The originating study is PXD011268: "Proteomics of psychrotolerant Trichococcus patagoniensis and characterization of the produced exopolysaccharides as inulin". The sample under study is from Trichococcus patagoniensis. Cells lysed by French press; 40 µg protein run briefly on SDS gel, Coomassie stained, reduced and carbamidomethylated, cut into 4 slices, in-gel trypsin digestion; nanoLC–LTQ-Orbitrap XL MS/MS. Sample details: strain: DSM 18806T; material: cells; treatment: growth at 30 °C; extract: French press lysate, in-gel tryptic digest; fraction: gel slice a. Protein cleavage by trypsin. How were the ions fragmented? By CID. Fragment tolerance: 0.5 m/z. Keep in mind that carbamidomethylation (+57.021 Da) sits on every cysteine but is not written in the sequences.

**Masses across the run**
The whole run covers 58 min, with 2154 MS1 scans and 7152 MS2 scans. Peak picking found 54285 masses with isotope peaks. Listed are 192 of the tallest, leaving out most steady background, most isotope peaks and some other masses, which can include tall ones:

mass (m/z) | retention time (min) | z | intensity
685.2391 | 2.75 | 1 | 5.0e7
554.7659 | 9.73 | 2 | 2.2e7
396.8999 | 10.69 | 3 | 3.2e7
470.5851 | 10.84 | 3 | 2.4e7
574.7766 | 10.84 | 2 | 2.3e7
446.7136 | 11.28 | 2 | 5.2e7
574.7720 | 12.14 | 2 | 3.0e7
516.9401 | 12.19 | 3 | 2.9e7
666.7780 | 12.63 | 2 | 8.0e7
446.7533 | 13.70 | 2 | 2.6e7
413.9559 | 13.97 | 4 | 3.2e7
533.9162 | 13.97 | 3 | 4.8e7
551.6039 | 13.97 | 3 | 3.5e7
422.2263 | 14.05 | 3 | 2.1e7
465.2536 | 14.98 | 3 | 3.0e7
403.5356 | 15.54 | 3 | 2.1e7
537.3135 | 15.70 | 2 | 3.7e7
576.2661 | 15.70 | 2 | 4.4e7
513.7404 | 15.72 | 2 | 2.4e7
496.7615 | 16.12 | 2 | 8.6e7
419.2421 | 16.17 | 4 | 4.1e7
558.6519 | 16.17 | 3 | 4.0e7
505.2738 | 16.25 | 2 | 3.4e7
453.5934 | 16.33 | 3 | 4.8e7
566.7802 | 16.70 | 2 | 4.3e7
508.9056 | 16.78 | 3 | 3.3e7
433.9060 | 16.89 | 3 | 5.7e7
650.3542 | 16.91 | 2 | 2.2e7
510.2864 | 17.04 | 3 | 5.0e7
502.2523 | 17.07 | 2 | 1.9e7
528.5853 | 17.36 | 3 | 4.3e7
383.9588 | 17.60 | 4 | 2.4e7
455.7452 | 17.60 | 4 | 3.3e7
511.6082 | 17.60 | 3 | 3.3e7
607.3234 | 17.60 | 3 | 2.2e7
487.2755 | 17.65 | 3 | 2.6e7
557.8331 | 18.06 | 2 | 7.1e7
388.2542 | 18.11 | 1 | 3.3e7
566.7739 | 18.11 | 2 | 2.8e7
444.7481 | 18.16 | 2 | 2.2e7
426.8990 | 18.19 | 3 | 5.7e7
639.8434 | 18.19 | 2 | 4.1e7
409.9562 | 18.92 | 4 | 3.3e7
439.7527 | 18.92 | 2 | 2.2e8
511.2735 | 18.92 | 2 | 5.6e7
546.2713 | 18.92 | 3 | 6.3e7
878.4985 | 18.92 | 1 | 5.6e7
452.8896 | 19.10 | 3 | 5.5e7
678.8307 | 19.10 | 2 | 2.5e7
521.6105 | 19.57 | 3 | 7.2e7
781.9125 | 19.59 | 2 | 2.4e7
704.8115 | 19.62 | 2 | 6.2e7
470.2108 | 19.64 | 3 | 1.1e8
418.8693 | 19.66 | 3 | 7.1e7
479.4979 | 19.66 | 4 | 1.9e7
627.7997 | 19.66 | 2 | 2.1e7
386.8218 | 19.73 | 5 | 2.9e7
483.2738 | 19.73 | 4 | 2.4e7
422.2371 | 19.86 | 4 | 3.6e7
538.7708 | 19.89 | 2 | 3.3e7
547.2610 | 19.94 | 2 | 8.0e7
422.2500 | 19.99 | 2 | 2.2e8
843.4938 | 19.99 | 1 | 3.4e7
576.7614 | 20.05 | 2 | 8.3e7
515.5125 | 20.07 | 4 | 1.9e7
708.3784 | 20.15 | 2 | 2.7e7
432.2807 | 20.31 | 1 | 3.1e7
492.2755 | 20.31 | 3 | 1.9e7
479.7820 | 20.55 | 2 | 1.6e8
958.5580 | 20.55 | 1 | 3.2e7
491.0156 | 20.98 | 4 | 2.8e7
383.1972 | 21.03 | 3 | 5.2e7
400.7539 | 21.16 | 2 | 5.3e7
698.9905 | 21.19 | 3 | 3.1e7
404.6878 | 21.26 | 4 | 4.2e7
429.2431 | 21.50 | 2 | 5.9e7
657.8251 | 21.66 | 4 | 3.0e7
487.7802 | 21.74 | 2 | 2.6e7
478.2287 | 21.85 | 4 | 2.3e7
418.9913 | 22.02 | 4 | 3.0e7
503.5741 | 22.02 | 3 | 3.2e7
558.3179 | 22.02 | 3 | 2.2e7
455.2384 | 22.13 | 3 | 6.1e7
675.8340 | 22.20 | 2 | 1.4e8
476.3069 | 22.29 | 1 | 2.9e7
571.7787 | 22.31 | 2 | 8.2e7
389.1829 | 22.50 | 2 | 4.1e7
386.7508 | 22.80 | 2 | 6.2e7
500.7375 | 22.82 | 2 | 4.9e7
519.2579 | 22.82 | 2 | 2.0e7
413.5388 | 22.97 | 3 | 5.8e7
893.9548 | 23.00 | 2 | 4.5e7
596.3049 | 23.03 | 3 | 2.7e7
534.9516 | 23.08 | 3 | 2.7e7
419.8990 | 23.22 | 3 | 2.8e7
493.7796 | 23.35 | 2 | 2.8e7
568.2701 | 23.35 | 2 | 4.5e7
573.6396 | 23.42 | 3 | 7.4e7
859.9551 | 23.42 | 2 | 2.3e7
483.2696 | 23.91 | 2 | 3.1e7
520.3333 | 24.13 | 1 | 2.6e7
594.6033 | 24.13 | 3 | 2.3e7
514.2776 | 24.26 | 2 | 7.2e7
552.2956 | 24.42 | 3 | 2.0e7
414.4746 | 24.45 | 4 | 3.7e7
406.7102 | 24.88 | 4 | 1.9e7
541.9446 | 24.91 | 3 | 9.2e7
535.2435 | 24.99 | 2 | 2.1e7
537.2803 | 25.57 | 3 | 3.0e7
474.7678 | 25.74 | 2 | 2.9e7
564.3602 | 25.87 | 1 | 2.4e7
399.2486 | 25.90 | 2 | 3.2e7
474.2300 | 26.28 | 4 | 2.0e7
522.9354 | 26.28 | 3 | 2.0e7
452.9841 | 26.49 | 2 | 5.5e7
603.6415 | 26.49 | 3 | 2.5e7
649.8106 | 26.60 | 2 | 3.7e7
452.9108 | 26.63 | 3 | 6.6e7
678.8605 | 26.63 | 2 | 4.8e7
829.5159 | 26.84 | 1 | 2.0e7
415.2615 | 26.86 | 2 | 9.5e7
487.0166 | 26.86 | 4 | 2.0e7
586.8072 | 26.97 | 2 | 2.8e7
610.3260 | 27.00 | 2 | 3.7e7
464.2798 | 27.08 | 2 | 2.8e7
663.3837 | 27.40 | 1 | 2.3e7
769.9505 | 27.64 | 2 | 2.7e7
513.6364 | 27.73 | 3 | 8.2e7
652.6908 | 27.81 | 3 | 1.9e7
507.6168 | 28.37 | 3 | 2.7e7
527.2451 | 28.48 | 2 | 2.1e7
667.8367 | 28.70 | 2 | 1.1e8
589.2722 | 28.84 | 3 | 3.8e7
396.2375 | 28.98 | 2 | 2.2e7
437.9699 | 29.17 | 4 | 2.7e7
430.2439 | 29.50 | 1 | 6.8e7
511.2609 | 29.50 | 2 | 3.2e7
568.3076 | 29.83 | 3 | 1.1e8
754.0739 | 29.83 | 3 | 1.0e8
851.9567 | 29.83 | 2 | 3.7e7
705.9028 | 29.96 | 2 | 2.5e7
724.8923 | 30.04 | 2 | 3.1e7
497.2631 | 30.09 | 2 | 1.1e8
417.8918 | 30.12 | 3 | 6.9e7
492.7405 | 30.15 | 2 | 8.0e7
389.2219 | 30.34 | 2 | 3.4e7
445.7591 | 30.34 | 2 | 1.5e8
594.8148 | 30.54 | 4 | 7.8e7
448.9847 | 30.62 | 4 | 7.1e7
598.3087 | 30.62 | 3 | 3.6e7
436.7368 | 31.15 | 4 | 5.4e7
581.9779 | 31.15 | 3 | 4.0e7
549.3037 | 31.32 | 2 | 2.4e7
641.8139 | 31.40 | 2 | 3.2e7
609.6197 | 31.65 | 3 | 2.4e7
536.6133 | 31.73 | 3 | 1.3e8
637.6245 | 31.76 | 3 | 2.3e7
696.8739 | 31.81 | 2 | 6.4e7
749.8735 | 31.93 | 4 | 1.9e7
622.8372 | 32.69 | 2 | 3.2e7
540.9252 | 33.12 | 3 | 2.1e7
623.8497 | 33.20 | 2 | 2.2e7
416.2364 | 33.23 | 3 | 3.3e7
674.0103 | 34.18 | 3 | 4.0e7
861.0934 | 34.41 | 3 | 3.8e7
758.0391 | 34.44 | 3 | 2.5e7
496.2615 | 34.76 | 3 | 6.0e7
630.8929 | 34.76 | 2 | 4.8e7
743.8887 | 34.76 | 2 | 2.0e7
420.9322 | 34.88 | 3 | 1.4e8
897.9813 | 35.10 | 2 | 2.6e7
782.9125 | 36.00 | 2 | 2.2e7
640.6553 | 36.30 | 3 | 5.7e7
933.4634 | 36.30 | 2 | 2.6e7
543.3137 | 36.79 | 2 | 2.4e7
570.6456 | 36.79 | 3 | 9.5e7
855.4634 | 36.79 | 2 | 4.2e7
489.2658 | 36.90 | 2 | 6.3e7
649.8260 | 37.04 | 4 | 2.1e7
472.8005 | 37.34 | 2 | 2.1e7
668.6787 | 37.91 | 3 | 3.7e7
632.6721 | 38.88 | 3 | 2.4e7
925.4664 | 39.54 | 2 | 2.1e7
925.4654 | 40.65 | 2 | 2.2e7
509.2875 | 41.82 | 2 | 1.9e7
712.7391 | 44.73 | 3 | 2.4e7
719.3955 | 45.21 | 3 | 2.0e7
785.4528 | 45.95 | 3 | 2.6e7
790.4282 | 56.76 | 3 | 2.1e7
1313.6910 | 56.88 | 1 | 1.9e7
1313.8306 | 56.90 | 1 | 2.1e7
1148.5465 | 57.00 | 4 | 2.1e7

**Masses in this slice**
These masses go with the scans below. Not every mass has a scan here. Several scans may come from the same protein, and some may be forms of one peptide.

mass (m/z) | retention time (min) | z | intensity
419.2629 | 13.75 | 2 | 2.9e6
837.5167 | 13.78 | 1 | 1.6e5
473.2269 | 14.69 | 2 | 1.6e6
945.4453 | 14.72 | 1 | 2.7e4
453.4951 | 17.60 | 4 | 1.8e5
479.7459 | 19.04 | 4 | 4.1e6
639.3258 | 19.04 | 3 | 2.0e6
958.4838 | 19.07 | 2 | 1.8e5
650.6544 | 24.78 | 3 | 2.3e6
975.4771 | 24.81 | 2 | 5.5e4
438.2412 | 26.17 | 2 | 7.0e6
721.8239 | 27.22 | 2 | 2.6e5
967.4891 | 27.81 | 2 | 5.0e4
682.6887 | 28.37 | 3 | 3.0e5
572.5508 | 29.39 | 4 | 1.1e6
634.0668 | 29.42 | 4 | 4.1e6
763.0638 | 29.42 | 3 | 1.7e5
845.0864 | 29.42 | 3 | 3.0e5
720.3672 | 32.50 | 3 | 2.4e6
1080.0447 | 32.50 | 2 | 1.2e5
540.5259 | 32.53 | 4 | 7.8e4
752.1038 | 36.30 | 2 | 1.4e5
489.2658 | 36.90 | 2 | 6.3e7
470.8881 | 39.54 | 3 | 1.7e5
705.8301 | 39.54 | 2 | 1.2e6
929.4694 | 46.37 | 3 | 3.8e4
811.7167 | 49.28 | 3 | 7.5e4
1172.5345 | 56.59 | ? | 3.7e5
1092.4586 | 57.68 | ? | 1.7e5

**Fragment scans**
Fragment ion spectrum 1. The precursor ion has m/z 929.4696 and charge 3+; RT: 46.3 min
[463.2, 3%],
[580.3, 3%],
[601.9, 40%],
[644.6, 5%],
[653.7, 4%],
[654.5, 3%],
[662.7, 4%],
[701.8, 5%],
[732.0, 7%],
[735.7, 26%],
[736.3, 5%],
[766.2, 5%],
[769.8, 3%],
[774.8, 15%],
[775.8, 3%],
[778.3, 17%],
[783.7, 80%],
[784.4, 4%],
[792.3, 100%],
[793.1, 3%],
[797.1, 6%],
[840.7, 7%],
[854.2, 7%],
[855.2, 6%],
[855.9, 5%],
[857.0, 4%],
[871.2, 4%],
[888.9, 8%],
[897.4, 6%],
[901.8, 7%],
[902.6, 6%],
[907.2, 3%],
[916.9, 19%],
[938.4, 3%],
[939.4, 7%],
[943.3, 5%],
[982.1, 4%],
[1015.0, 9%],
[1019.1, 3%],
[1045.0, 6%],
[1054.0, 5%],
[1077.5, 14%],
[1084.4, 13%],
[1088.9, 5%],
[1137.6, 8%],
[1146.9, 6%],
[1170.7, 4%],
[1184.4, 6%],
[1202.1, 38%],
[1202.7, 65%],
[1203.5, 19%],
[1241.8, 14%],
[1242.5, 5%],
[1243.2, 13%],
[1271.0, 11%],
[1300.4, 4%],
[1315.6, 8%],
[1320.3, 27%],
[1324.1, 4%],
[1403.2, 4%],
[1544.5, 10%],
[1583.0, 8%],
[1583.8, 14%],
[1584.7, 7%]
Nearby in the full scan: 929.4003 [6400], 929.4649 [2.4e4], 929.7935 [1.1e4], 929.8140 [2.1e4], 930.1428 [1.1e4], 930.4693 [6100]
Matched peaks:
y8 901.8
y11 +PGF 1202.7
y11 2+ 601.9
y13 2+ +FI 732.0
b13 2+ 735.7
b14 +I 1583.8
b14 2+ 792.3
b17 2+ +PGF 943.3
b23 2+ 1271.0
b24 2+ +V 1320.3
b14-H2O 2+ 783.7
b14 iso1 1584.7
Shortlist: {"DQNHSLELGSNQFIPGFEEQLVGVK selected as M+1": "medium"}
Source protein: Trigger factor (tig, A0A2T5ILQ5), if the peptide is right

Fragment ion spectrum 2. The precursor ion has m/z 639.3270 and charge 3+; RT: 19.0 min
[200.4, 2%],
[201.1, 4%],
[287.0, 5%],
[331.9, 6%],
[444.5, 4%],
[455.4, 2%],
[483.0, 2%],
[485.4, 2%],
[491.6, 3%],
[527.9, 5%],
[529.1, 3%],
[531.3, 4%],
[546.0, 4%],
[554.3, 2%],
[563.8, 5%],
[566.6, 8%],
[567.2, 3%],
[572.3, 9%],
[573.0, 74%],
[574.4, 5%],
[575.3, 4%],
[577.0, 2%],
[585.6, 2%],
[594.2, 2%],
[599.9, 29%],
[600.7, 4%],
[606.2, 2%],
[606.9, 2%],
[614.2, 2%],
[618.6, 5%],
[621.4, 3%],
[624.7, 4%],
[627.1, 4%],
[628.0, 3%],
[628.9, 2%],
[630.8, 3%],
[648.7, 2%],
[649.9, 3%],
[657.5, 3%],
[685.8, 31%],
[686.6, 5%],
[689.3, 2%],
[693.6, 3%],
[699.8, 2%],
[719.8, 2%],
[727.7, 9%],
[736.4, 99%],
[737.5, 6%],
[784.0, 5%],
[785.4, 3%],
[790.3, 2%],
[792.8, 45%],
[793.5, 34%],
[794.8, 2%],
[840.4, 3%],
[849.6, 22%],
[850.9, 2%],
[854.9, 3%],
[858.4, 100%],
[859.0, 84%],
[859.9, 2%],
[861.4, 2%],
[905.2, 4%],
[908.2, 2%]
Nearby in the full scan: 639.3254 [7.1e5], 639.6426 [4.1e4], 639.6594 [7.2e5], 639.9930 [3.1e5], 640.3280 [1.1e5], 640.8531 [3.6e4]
Matched peaks:
y8 790.3
y9 +D 905.2
y11 2+ +HR 599.9
y13 2+ +GD 685.8
y14 2+ +T 736.4
y15 2+ +I 792.8
y16 2+ +M 858.4
y16 3+ 572.3
b2 +TV 201.1
b3 +M 331.9
b5 +IT 546.0
b10 2+ 563.8
b11 2+ +T 614.2
b15 2+ 785.4
y16-H2O 3+ 566.6
y14-NH3 2+ or y14-H2O 2+ 727.7
y16-H2O 2+ or y16-NH3 2+ 849.6
Shortlist: {"TVMITGDHRDTASAIATR": "high"}
Source protein: P-type Ca(2+) transporter (C8U37_10563, A0A2T5IMW7)

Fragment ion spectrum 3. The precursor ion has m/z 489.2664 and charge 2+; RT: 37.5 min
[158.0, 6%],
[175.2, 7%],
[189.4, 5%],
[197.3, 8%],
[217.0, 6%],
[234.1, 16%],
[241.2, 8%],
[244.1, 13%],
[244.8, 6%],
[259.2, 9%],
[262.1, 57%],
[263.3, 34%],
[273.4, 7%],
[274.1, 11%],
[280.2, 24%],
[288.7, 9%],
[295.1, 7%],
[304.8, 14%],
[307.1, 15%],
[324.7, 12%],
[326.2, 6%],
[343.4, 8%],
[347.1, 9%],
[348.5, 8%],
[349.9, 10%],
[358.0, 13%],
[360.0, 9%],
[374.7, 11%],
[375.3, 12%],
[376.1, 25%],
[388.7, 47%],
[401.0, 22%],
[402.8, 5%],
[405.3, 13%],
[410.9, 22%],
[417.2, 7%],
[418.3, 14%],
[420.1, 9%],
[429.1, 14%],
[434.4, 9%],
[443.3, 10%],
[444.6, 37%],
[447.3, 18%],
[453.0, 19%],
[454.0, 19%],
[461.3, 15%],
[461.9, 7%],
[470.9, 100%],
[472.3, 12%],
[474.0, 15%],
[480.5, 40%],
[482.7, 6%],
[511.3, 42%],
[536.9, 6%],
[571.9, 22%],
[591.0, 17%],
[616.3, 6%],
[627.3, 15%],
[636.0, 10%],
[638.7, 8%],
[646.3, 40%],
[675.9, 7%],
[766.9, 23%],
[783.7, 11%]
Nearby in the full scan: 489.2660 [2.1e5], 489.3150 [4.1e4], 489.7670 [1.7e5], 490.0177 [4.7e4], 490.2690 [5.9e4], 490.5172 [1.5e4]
Matched peaks: no ion series assigned
Shortlist: no confident match

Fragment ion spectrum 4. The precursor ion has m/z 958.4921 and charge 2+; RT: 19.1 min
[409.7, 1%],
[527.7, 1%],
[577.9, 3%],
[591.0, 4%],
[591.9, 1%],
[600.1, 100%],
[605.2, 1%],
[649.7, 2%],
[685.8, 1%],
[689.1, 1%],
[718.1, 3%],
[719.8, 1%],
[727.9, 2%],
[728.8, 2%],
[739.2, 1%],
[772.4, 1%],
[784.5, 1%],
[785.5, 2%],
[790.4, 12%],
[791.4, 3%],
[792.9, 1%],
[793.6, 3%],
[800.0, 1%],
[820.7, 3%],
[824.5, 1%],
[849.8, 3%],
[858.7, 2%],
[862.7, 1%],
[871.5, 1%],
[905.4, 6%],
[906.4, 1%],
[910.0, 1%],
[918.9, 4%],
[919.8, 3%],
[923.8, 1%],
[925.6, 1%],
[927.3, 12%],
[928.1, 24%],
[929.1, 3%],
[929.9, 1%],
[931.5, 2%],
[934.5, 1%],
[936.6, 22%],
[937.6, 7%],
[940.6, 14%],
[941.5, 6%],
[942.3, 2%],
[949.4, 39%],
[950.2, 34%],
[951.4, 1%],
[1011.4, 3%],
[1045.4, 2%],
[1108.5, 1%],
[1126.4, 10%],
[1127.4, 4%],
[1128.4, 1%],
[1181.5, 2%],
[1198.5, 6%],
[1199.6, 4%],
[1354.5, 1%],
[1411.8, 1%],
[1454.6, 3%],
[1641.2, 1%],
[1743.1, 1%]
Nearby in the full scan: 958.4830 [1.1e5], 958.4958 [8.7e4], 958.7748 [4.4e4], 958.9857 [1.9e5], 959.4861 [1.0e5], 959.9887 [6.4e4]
The same neutral mass as scan 2, at another charge and at about the same time. The peaks in common include scan 2's b15 2+, y8, y9 and y11 2+.
Matched peaks:
y8 790.4
y9 +D 905.4
y11 +HR 1198.5
y11 2+ 600.1
b7 718.1
b9 +HR 1011.4
b10 +D 1126.4
b15 2+ 785.5
y14-NH3 1454.6
prec-H2O 2+ 949.4
y8 iso1 791.4
y9 iso1 906.4
b10 iso1 1127.4
Shortlist: {"TVMITGDHRDTASAIATR": "high"}
Source protein: P-type Ca(2+) transporter (C8U37_10563, A0A2T5IMW7)

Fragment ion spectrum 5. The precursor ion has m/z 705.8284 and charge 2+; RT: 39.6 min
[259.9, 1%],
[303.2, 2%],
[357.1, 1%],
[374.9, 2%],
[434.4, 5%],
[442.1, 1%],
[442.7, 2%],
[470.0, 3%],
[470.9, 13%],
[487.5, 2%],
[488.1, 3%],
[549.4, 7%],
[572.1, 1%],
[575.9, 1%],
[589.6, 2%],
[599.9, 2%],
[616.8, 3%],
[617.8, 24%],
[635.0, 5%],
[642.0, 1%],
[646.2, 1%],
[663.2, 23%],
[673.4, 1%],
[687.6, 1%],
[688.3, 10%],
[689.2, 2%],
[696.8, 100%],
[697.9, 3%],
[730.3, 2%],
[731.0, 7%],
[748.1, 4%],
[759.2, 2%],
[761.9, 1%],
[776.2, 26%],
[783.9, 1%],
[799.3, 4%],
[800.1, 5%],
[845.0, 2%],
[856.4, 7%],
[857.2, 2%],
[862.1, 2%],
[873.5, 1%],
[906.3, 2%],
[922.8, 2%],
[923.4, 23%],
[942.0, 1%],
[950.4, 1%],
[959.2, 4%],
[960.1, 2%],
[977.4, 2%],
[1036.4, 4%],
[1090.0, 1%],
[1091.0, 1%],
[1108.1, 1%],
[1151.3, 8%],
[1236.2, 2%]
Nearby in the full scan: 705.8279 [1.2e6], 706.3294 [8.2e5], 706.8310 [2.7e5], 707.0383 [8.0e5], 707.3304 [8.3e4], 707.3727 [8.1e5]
Matched peaks:
y3 +MQR 434.4
y4 +D 549.4
y5 +N 663.2
y6 +L 776.2
y7 +F 923.4
y8 +L 1036.4
y9 +D 1151.3
b4 488.1
b5 +F 635.0
b6 +L 748.1
b8 +ND 977.4
y7-NH3 906.3
b4-H2O 470.0
b4-NH3 470.9
b6-H2O 730.3
b8-H2O 959.2
prec-H2O 2+ 696.8
b8-H2O iso1 960.1
Shortlist: {"QMDLFLNDMQR": "high"}
Source protein: Trigger factor (tig, A0A2T5ILQ5)

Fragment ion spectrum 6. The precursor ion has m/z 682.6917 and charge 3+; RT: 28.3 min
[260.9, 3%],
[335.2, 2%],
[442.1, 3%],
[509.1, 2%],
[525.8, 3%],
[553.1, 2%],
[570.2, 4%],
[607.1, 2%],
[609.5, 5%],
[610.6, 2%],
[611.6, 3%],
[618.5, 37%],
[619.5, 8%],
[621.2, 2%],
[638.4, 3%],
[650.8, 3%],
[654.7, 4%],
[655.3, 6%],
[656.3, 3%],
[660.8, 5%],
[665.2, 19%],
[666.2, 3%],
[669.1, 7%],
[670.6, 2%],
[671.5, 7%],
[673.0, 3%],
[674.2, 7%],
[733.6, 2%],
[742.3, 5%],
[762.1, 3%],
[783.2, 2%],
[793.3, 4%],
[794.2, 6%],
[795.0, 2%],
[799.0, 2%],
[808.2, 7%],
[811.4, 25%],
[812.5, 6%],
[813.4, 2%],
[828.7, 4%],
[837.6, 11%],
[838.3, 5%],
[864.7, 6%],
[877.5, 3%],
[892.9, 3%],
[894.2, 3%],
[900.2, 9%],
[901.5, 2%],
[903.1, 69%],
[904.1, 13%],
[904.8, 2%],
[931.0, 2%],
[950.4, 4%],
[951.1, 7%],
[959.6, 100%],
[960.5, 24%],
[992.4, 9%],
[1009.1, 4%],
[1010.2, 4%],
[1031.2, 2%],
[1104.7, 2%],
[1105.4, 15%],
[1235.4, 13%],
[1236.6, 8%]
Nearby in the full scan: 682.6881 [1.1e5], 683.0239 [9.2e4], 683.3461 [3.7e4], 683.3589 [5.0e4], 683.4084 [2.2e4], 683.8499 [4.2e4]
Matched peaks:
y7 838.3
y11 1235.4
y11 2+ 618.5
y15 2+ 837.6
y16 2+ +M 903.1
y17 2+ +L 959.6
b6 674.2
b7 +H 811.4
b13 2+ 742.3
b16 2+ +MIA 900.2
y9-NH3 992.4
b4-H2O 442.1
b7-H2O 793.3
b7 iso1 812.5
y11 iso1 1236.6
Shortlist: {"KLMSTIHPEGNQFMIATK": "high"}
Source protein: P-type Ca(2+) transporter (C8U37_10563, A0A2T5IMW7)

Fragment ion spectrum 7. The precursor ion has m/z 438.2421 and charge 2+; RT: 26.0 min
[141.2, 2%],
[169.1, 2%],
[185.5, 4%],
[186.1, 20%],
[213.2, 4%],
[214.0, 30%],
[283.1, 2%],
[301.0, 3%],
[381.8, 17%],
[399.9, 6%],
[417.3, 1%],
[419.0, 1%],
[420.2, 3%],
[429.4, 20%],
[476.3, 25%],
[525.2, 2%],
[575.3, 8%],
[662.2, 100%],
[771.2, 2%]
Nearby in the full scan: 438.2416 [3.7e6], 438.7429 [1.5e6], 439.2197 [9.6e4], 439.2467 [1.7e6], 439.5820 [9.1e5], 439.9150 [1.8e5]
Matched peaks:
y4 476.3
y5 +V 575.3
y6 +S 662.2
b2 +NV 214.0
b3 +S 301.0
b4 +V 399.9
b3-H2O 283.1
a2 186.1
prec-H2O 2+ 429.4
Shortlist: {"NVSVPGFR": "fairly high"}
Source protein: Trigger factor (tig, A0A2T5ILQ5)

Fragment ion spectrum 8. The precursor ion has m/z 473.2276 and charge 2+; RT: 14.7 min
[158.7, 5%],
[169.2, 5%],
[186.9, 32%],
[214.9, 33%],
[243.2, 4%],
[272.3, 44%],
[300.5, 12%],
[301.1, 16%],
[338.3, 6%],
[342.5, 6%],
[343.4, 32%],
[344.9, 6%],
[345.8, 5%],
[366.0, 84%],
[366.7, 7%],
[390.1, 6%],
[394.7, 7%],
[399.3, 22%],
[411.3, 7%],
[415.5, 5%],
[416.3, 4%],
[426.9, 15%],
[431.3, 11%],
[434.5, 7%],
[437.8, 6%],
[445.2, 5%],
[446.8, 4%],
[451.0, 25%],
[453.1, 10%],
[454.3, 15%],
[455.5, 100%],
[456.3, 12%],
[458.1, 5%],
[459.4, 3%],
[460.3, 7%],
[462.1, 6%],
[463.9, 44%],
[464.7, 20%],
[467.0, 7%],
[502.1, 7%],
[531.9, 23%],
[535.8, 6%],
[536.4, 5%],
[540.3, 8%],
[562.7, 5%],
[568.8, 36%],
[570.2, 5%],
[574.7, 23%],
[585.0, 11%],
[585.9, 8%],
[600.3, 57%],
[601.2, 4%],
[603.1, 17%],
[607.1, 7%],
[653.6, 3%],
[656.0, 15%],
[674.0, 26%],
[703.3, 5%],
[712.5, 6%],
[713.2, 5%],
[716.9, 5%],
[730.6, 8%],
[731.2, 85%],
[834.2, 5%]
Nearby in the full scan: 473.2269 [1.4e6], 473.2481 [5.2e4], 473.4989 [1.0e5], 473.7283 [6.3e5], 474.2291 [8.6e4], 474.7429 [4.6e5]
Matched peaks:
y2 +PR 272.3
y3 +A 343.4
y5 +EQ 600.3
y5 2+ 301.1
y6 +M 731.2
y6 2+ 366.0
b2 +DV 214.9
b5 +MEQ 603.1
b6 +A 674.0
y4-NH3 454.3
b5-H2O 585.0
b6-H2O 656.0
a2 186.9
prec-H2O 2+ 463.9
y5 iso1 601.2
Shortlist: {"DVMEQAPR": "fairly high"}
Source protein: P-type Ca(2+) transporter (C8U37_10563, A0A2T5IMW7)

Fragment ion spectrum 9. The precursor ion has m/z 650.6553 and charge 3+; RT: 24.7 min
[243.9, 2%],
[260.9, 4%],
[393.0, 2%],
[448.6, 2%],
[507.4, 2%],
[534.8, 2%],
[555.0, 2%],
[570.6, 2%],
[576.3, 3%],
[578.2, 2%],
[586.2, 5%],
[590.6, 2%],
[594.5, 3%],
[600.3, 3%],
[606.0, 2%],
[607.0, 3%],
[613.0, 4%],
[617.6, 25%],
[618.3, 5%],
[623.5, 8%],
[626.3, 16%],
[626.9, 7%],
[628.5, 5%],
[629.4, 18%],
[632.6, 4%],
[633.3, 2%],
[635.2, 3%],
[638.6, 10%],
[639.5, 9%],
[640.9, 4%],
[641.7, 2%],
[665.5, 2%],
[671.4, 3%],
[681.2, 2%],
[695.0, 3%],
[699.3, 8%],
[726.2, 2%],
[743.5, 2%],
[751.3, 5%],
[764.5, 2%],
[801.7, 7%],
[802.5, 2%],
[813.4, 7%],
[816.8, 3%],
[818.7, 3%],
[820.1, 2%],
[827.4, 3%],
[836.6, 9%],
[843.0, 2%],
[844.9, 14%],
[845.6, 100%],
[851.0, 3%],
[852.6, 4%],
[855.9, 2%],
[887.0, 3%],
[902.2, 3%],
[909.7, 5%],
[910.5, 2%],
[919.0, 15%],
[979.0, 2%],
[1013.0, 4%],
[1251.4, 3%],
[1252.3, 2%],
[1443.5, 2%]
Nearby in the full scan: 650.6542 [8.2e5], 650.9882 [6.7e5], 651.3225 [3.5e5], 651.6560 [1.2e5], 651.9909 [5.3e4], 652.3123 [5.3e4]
Matched peaks:
y6 726.2
y11 1251.4
y11 2+ 626.3
y12 2+ +H 695.0
y15 2+ +STI 845.6
y16 2+ +M[+15.9949] 919.0
b6 699.3
y11-H2O 2+ 617.6
a6 671.4
y15-H2O 2+ or y7-H2O 836.6
y11 iso1 1252.3
Shortlist: {"LM[+15.9949]STIHPEGNQFM[+15.9949]IATK": "high"}
Source protein: P-type Ca(2+) transporter (C8U37_10563, A0A2T5IMW7)

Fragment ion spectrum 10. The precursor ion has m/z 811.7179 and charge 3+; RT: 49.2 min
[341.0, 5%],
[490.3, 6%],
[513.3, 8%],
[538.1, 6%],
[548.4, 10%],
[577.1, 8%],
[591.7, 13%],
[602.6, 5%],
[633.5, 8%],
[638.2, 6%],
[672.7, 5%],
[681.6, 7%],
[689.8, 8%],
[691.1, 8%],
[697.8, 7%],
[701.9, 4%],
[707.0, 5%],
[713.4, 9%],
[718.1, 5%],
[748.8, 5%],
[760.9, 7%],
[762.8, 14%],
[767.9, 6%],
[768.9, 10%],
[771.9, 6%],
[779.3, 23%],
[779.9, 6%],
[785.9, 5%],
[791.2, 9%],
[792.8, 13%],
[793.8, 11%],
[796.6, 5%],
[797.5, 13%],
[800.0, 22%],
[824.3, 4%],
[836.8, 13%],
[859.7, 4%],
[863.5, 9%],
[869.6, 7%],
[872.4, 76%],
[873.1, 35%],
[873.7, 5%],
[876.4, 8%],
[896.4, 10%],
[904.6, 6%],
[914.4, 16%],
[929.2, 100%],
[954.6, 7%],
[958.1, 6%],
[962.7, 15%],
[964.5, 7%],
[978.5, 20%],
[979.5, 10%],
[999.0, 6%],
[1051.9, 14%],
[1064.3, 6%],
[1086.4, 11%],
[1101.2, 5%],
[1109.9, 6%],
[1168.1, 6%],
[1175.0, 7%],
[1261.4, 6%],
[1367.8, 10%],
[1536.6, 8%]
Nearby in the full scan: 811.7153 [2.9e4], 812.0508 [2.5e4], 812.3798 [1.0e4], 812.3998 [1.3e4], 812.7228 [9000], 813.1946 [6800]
Matched peaks:
y4 490.3
y7 +HAV 797.5
y8 +V 896.4
y11 2+ +ATI 591.7
y15 2+ 836.8
y16 2+ +A 872.4
y17 2+ +L 929.2
y18 2+ +V 978.5
y19 2+ +M[+15.9949] 1051.9
y19 3+ 701.9
y22 3+ +ASD 792.8
b6 577.1
b9 +LAD 876.4
y16-H2O 2+ 863.5
y14 2+ or y7-H2O 779.3
b18-H2O 2+ or b18-NH3 2+ 914.4
Shortlist: {"GASDM[+15.9949]VLADDNFATIVHAVEEGR": "high"}
Source protein: P-type Ca(2+) transporter (C8U37_10563, A0A2T5IMW7)

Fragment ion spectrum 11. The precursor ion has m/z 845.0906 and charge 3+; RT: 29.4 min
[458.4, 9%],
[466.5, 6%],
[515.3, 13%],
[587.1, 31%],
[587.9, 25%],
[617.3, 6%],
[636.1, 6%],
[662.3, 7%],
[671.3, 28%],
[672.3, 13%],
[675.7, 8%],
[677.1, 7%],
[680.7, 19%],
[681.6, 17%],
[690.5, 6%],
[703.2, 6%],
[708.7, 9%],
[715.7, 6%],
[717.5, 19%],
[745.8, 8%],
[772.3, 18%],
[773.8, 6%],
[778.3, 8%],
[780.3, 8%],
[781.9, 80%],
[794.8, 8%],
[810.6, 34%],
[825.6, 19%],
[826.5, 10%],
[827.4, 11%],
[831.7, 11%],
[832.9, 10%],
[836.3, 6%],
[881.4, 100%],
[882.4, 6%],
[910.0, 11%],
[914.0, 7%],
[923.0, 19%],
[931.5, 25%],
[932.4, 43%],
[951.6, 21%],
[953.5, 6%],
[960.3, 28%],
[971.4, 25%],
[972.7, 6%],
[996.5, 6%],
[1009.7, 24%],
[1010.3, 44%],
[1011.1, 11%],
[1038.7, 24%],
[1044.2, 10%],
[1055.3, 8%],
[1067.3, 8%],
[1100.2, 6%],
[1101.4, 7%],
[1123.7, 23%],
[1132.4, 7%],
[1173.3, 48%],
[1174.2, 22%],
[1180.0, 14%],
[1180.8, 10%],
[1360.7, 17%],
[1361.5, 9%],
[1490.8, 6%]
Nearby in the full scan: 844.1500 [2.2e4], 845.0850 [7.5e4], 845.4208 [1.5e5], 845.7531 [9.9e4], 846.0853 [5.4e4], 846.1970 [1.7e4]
Matched peaks:
y5 515.3
y7 +GV 671.3
y8 +T 772.3
y11 +GAA 971.4
y14 +PYE 1360.7
y14 2+ 680.7
y23 3+ 778.3
b10 1044.2
b11 +E 1173.3
b11 2+ 587.1
b13 2+ +PY 717.5
b14 2+ +E 781.9
b15 2+ +G 810.6
b17 2+ +AA 881.4
b18 2+ +T 932.4
b19 2+ +G 960.3
b20 2+ +V 1010.3
b21 2+ +G 1038.7
b22 2+ +G 1067.3
b24 2+ +II 1180.0
y11-H2O 953.5
b18-H2O 2+ 923.0
y22 2+ or b23 2+ 1123.7
y7 iso1 672.3
b11 iso1 1174.2
y14 iso1 1361.5
Shortlist: {"AESHNHPSAIEPYEGAATGVGGIIR": "high"}
Source protein: Phosphoribosylformylglycinamidine synthase subunit PurL (purL, A0A2T5IIH5)

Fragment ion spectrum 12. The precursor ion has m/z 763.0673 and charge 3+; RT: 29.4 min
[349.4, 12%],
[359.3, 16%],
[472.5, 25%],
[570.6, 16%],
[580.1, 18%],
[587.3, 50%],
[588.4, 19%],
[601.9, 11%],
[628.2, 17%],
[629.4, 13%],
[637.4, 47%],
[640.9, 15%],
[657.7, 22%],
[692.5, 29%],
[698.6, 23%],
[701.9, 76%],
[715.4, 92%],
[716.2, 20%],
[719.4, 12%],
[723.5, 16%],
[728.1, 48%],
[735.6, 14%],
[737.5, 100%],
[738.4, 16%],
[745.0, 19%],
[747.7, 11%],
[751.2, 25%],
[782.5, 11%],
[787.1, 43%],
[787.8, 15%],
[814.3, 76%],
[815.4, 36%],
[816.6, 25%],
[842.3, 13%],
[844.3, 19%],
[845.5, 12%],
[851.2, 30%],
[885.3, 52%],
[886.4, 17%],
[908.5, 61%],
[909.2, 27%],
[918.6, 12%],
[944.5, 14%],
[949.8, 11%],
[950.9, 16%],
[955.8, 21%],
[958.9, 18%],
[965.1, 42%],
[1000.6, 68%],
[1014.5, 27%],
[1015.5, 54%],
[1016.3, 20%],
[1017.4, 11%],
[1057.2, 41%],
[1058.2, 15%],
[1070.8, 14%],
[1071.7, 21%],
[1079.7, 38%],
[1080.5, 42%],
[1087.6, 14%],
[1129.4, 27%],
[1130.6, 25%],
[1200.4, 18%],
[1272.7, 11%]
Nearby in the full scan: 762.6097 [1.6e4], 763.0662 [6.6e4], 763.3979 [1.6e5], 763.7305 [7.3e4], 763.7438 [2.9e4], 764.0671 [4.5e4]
Matched peaks:
y3 +ALR 359.3
y5 +DL 587.3
y6 +Q 715.4
y7 +V 814.3
y8 +A 885.3
y9 +E 1014.5
y10 +D 1129.4
y11 +A 1200.4
y18 2+ 958.9
y19 2+ +L 1015.5
y20 2+ +E 1080.5
b7 844.3
b10 +TAA 1087.6
b11 2+ +A 580.1
b12 2+ +D 637.4
b13 2+ +E 701.9
b14 2+ +A 737.5
b15 2+ +V 787.1
b16 2+ +Q 851.2
b17 2+ +D 908.5
b18 2+ +L 965.1
b19 2+ +A 1000.6
b20 2+ +L 1057.2
y5 iso1 588.4
y7 iso1 815.4
y8 iso1 886.4
Shortlist: {"KELEESKTAAADEAVQDLALR": "high"}
Source protein: Trigger factor (tig, A0A2T5ILQ5)

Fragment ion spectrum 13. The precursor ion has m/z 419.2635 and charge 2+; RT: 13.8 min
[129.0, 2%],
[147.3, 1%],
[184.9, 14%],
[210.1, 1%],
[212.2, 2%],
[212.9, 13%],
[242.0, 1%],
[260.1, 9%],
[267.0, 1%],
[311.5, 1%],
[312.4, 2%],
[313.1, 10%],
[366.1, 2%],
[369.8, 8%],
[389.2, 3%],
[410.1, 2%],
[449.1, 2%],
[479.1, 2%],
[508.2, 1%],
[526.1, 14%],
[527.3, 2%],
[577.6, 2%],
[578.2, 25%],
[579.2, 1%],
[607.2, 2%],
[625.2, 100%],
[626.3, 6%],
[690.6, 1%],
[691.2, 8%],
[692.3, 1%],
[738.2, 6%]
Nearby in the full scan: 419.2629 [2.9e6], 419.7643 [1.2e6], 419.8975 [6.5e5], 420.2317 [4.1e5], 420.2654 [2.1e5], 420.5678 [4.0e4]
Matched peaks:
y2 +IK 260.1
y3 +E 389.2
y4 +H 526.1
y5 +V 625.2
y5 2+ 313.1
y6 +I 738.2
y6 2+ 369.8
b2 +VI 212.9
b4 +VH 449.1
b5 +E 578.2
b6 +I 691.2
y1-H2O 129.0
a2 184.9
y4 iso1 527.3
b5 iso1 579.2
y5 iso1 626.3
b6 iso1 692.3
Shortlist: {"VIVHEIK": "high"}
Source protein: Trigger factor (tig, A0A2T5ILQ5)

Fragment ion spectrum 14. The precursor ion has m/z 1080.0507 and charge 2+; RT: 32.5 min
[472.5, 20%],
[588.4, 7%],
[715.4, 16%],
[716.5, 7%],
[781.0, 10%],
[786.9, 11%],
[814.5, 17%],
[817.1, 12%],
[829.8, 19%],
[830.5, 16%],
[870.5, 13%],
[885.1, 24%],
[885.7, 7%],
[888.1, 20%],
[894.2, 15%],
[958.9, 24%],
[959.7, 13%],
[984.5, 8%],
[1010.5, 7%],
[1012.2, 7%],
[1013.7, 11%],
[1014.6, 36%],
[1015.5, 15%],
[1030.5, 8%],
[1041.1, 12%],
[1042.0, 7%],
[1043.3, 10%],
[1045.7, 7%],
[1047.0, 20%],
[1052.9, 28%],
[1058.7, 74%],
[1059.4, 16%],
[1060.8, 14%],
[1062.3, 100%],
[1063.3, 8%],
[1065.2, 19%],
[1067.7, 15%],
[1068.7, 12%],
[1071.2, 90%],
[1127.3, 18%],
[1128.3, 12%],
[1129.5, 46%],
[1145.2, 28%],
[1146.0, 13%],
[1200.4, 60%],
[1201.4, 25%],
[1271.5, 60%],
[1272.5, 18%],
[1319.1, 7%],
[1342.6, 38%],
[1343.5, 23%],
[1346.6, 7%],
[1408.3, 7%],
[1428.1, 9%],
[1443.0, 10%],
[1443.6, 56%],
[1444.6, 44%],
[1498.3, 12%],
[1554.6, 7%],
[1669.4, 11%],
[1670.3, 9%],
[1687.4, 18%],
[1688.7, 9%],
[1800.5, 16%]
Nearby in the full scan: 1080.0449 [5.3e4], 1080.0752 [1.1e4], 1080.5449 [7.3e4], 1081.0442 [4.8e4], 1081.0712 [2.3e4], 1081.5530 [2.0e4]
Against scan 12, the neutral mass is about 128.09 Da lighter. The peaks in common include scan 12's y6, y7, y9, y10, y11 and y18 2+.
Matched peaks:
y6 715.4
y7 +V 814.5
y9 +EA 1014.6
y10 +D 1129.5
y11 +A 1200.4
y12 +A 1271.5
y13 +A 1342.6
y14 +T 1443.6
y16 2+ +SK 829.8
y17 2+ +E 894.2
y18 2+ +E 958.9
b7 817.1
b8 +A 888.1
b10 +AA 1030.5
b11 +D 1145.2
b16 1687.4
b17 +L 1800.5
b8-H2O 870.5
b10-H2O 1012.2
b11-H2O 1127.3
b15 2+ or y15 2+ 786.9
prec-H2O 2+ 1071.2
y6 iso1 716.5
b11-H2O iso1 1128.3
y11 iso1 1201.4
y12 iso1 1272.5
y13 iso1 1343.5
Shortlist: {"ELEESKTAAADEAVQDLALR": "high"}
Source protein: Trigger factor (tig, A0A2T5ILQ5)

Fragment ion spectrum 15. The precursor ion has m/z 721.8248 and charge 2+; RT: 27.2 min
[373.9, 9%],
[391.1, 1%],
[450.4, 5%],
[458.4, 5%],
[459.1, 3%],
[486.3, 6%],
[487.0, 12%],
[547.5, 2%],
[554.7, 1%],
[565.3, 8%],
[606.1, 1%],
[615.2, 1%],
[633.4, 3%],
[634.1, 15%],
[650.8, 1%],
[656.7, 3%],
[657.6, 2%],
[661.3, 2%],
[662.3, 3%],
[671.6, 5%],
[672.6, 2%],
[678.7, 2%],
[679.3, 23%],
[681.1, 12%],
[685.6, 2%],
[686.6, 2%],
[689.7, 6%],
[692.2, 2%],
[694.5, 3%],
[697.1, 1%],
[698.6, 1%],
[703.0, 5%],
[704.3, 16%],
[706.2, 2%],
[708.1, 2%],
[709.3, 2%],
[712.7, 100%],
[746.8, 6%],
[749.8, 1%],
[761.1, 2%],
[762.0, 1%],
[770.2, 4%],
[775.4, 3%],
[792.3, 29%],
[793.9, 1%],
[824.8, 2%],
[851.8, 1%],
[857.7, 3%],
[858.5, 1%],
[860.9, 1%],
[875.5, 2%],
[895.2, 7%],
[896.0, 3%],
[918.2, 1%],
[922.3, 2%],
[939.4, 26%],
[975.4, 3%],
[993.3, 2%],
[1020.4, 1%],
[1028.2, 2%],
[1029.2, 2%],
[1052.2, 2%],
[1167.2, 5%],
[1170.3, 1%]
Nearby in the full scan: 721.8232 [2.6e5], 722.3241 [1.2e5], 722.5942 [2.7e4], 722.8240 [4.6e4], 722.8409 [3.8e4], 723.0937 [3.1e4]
Matched peaks:
y3 +M[+15.9949]QR 450.4
y4 +D 565.3
y5 +N 679.3
y6 +L 792.3
y7 +F 939.4
y5-NH3 662.3
y6-NH3 775.4
y7-NH3 922.3
b4-H2O 486.3
b5-NH3 634.1
b8-H2O 975.4
prec-H2O 2+ 712.7
Shortlist: {"QM[+15.9949]DLFLNDM[+15.9949]QR": "high"}
Source protein: Trigger factor (tig, A0A2T5ILQ5)

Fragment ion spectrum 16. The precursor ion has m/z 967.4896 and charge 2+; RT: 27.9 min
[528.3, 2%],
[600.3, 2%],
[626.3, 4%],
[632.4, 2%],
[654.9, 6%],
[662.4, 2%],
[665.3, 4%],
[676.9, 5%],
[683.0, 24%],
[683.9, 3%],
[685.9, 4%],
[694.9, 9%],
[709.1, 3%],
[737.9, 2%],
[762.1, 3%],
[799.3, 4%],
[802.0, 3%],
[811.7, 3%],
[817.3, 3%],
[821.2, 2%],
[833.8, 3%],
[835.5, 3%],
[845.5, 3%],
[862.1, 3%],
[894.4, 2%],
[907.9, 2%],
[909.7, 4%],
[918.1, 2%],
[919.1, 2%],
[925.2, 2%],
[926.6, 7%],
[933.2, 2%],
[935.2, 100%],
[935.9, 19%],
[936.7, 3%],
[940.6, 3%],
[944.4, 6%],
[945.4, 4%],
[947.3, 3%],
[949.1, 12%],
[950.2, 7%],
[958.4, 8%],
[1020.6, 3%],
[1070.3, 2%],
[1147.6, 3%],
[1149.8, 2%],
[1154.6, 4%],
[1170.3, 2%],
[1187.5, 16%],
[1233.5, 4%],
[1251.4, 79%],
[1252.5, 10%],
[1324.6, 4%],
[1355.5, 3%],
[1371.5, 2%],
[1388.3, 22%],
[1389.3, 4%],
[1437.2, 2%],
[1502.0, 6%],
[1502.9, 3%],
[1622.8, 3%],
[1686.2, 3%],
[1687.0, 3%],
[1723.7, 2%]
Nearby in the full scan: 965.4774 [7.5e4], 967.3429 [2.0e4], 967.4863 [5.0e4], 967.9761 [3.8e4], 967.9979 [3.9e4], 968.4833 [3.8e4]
Compared with scan 9, the neutral mass is about 15.98 Da lighter. Recurring here: scan 9's y11, y11 2+, y12 2+ and y15 2+. Shifted by that mass: scan 9's b6 to 683.0.
Matched peaks:
y10 1154.6
y11 +P 1251.4
y11 2+ 626.3
y12 +H 1388.3
y12 2+ 694.9
y14 2+ +TI 802.0
y15 2+ +S 845.5
b6 683.0
b12 1355.5
y11-H2O 1233.5
y12-NH3 1371.5
b5-H2O 528.3
b6-H2O 665.3
prec-H2O 2+ 958.4
b6 iso1 683.9
y11 iso1 1252.5
y12 iso1 1389.3
Shortlist: {"LMSTIHPEGNQFM[+15.9949]IATK": "fairly high"}
Source protein: P-type Ca(2+) transporter (C8U37_10563, A0A2T5IMW7)

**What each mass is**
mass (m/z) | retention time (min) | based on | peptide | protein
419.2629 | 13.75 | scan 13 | VIVHEIK | tig
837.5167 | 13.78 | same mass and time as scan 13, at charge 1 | VIVHEIK | tig
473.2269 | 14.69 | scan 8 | DVMEQAPR | P-type Ca(2+) transporter (A0A2T5IMW7)
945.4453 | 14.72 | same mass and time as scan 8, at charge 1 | DVMEQAPR | P-type Ca(2+) transporter (A0A2T5IMW7)
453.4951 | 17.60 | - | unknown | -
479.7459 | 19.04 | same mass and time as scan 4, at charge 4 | TVMITGDHRDTASAIATR | P-type Ca(2+) transporter (A0A2T5IMW7)
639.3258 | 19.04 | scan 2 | TVMITGDHRDTASAIATR | P-type Ca(2+) transporter (A0A2T5IMW7)
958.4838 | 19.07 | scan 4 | TVMITGDHRDTASAIATR | P-type Ca(2+) transporter (A0A2T5IMW7)
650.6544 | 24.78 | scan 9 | LM[+15.9949]STIHPEGNQFM[+15.9949]IATK | P-type Ca(2+) transporter (A0A2T5IMW7)
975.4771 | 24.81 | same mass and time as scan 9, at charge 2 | LM[+15.9949]STIHPEGNQFM[+15.9949]IATK | P-type Ca(2+) transporter (A0A2T5IMW7)
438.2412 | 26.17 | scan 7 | NVSVPGFR | tig
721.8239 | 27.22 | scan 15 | QM[+15.9949]DLFLNDM[+15.9949]QR | tig
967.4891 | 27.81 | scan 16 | LMSTIHPEGNQFM[+15.9949]IATK | P-type Ca(2+) transporter (A0A2T5IMW7)
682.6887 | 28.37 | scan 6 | KLMSTIHPEGNQFMIATK | P-type Ca(2+) transporter (A0A2T5IMW7)
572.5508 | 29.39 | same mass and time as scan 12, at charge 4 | KELEESKTAAADEAVQDLALR | tig
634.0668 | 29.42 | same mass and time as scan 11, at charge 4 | AESHNHPSAIEPYEGAATGVGGIIR | purL
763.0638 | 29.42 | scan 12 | KELEESKTAAADEAVQDLALR | tig
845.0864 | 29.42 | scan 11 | AESHNHPSAIEPYEGAATGVGGIIR | purL
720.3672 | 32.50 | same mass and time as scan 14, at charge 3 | ELEESKTAAADEAVQDLALR | tig
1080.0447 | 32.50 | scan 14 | ELEESKTAAADEAVQDLALR | tig
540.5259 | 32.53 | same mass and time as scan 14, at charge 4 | ELEESKTAAADEAVQDLALR | tig
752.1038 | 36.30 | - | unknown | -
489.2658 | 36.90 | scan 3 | unknown | -
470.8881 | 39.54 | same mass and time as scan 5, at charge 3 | QMDLFLNDMQR | tig
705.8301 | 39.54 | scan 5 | QMDLFLNDMQR | tig
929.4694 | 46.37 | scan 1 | DQNHSLELGSNQFIPGFEEQLVGVK selected as M+1 (uncertain) | tig, if the peptide is right
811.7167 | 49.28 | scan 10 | GASDM[+15.9949]VLADDNFATIVHAVEEGR | P-type Ca(2+) transporter (A0A2T5IMW7)
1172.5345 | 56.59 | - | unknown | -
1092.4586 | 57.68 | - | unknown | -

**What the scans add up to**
- Scans 2, 4, 6, 8, 9, 10 and 16: 5 peptides of P-type Ca(2+) transporter (C8U37_10563, A0A2T5IMW7). These scans cover residues 425-442, 540-557, 648-670 and 733-740 of its 890 residues.
- Scans 5, 7, 12, 13, 14 and 15: 5 peptides of Trigger factor (tig, A0A2T5ILQ5). These scans cover residues 38-45, 236-242, 273-293 and 316-326 of its 426 residues. Scan 1 may belong here too.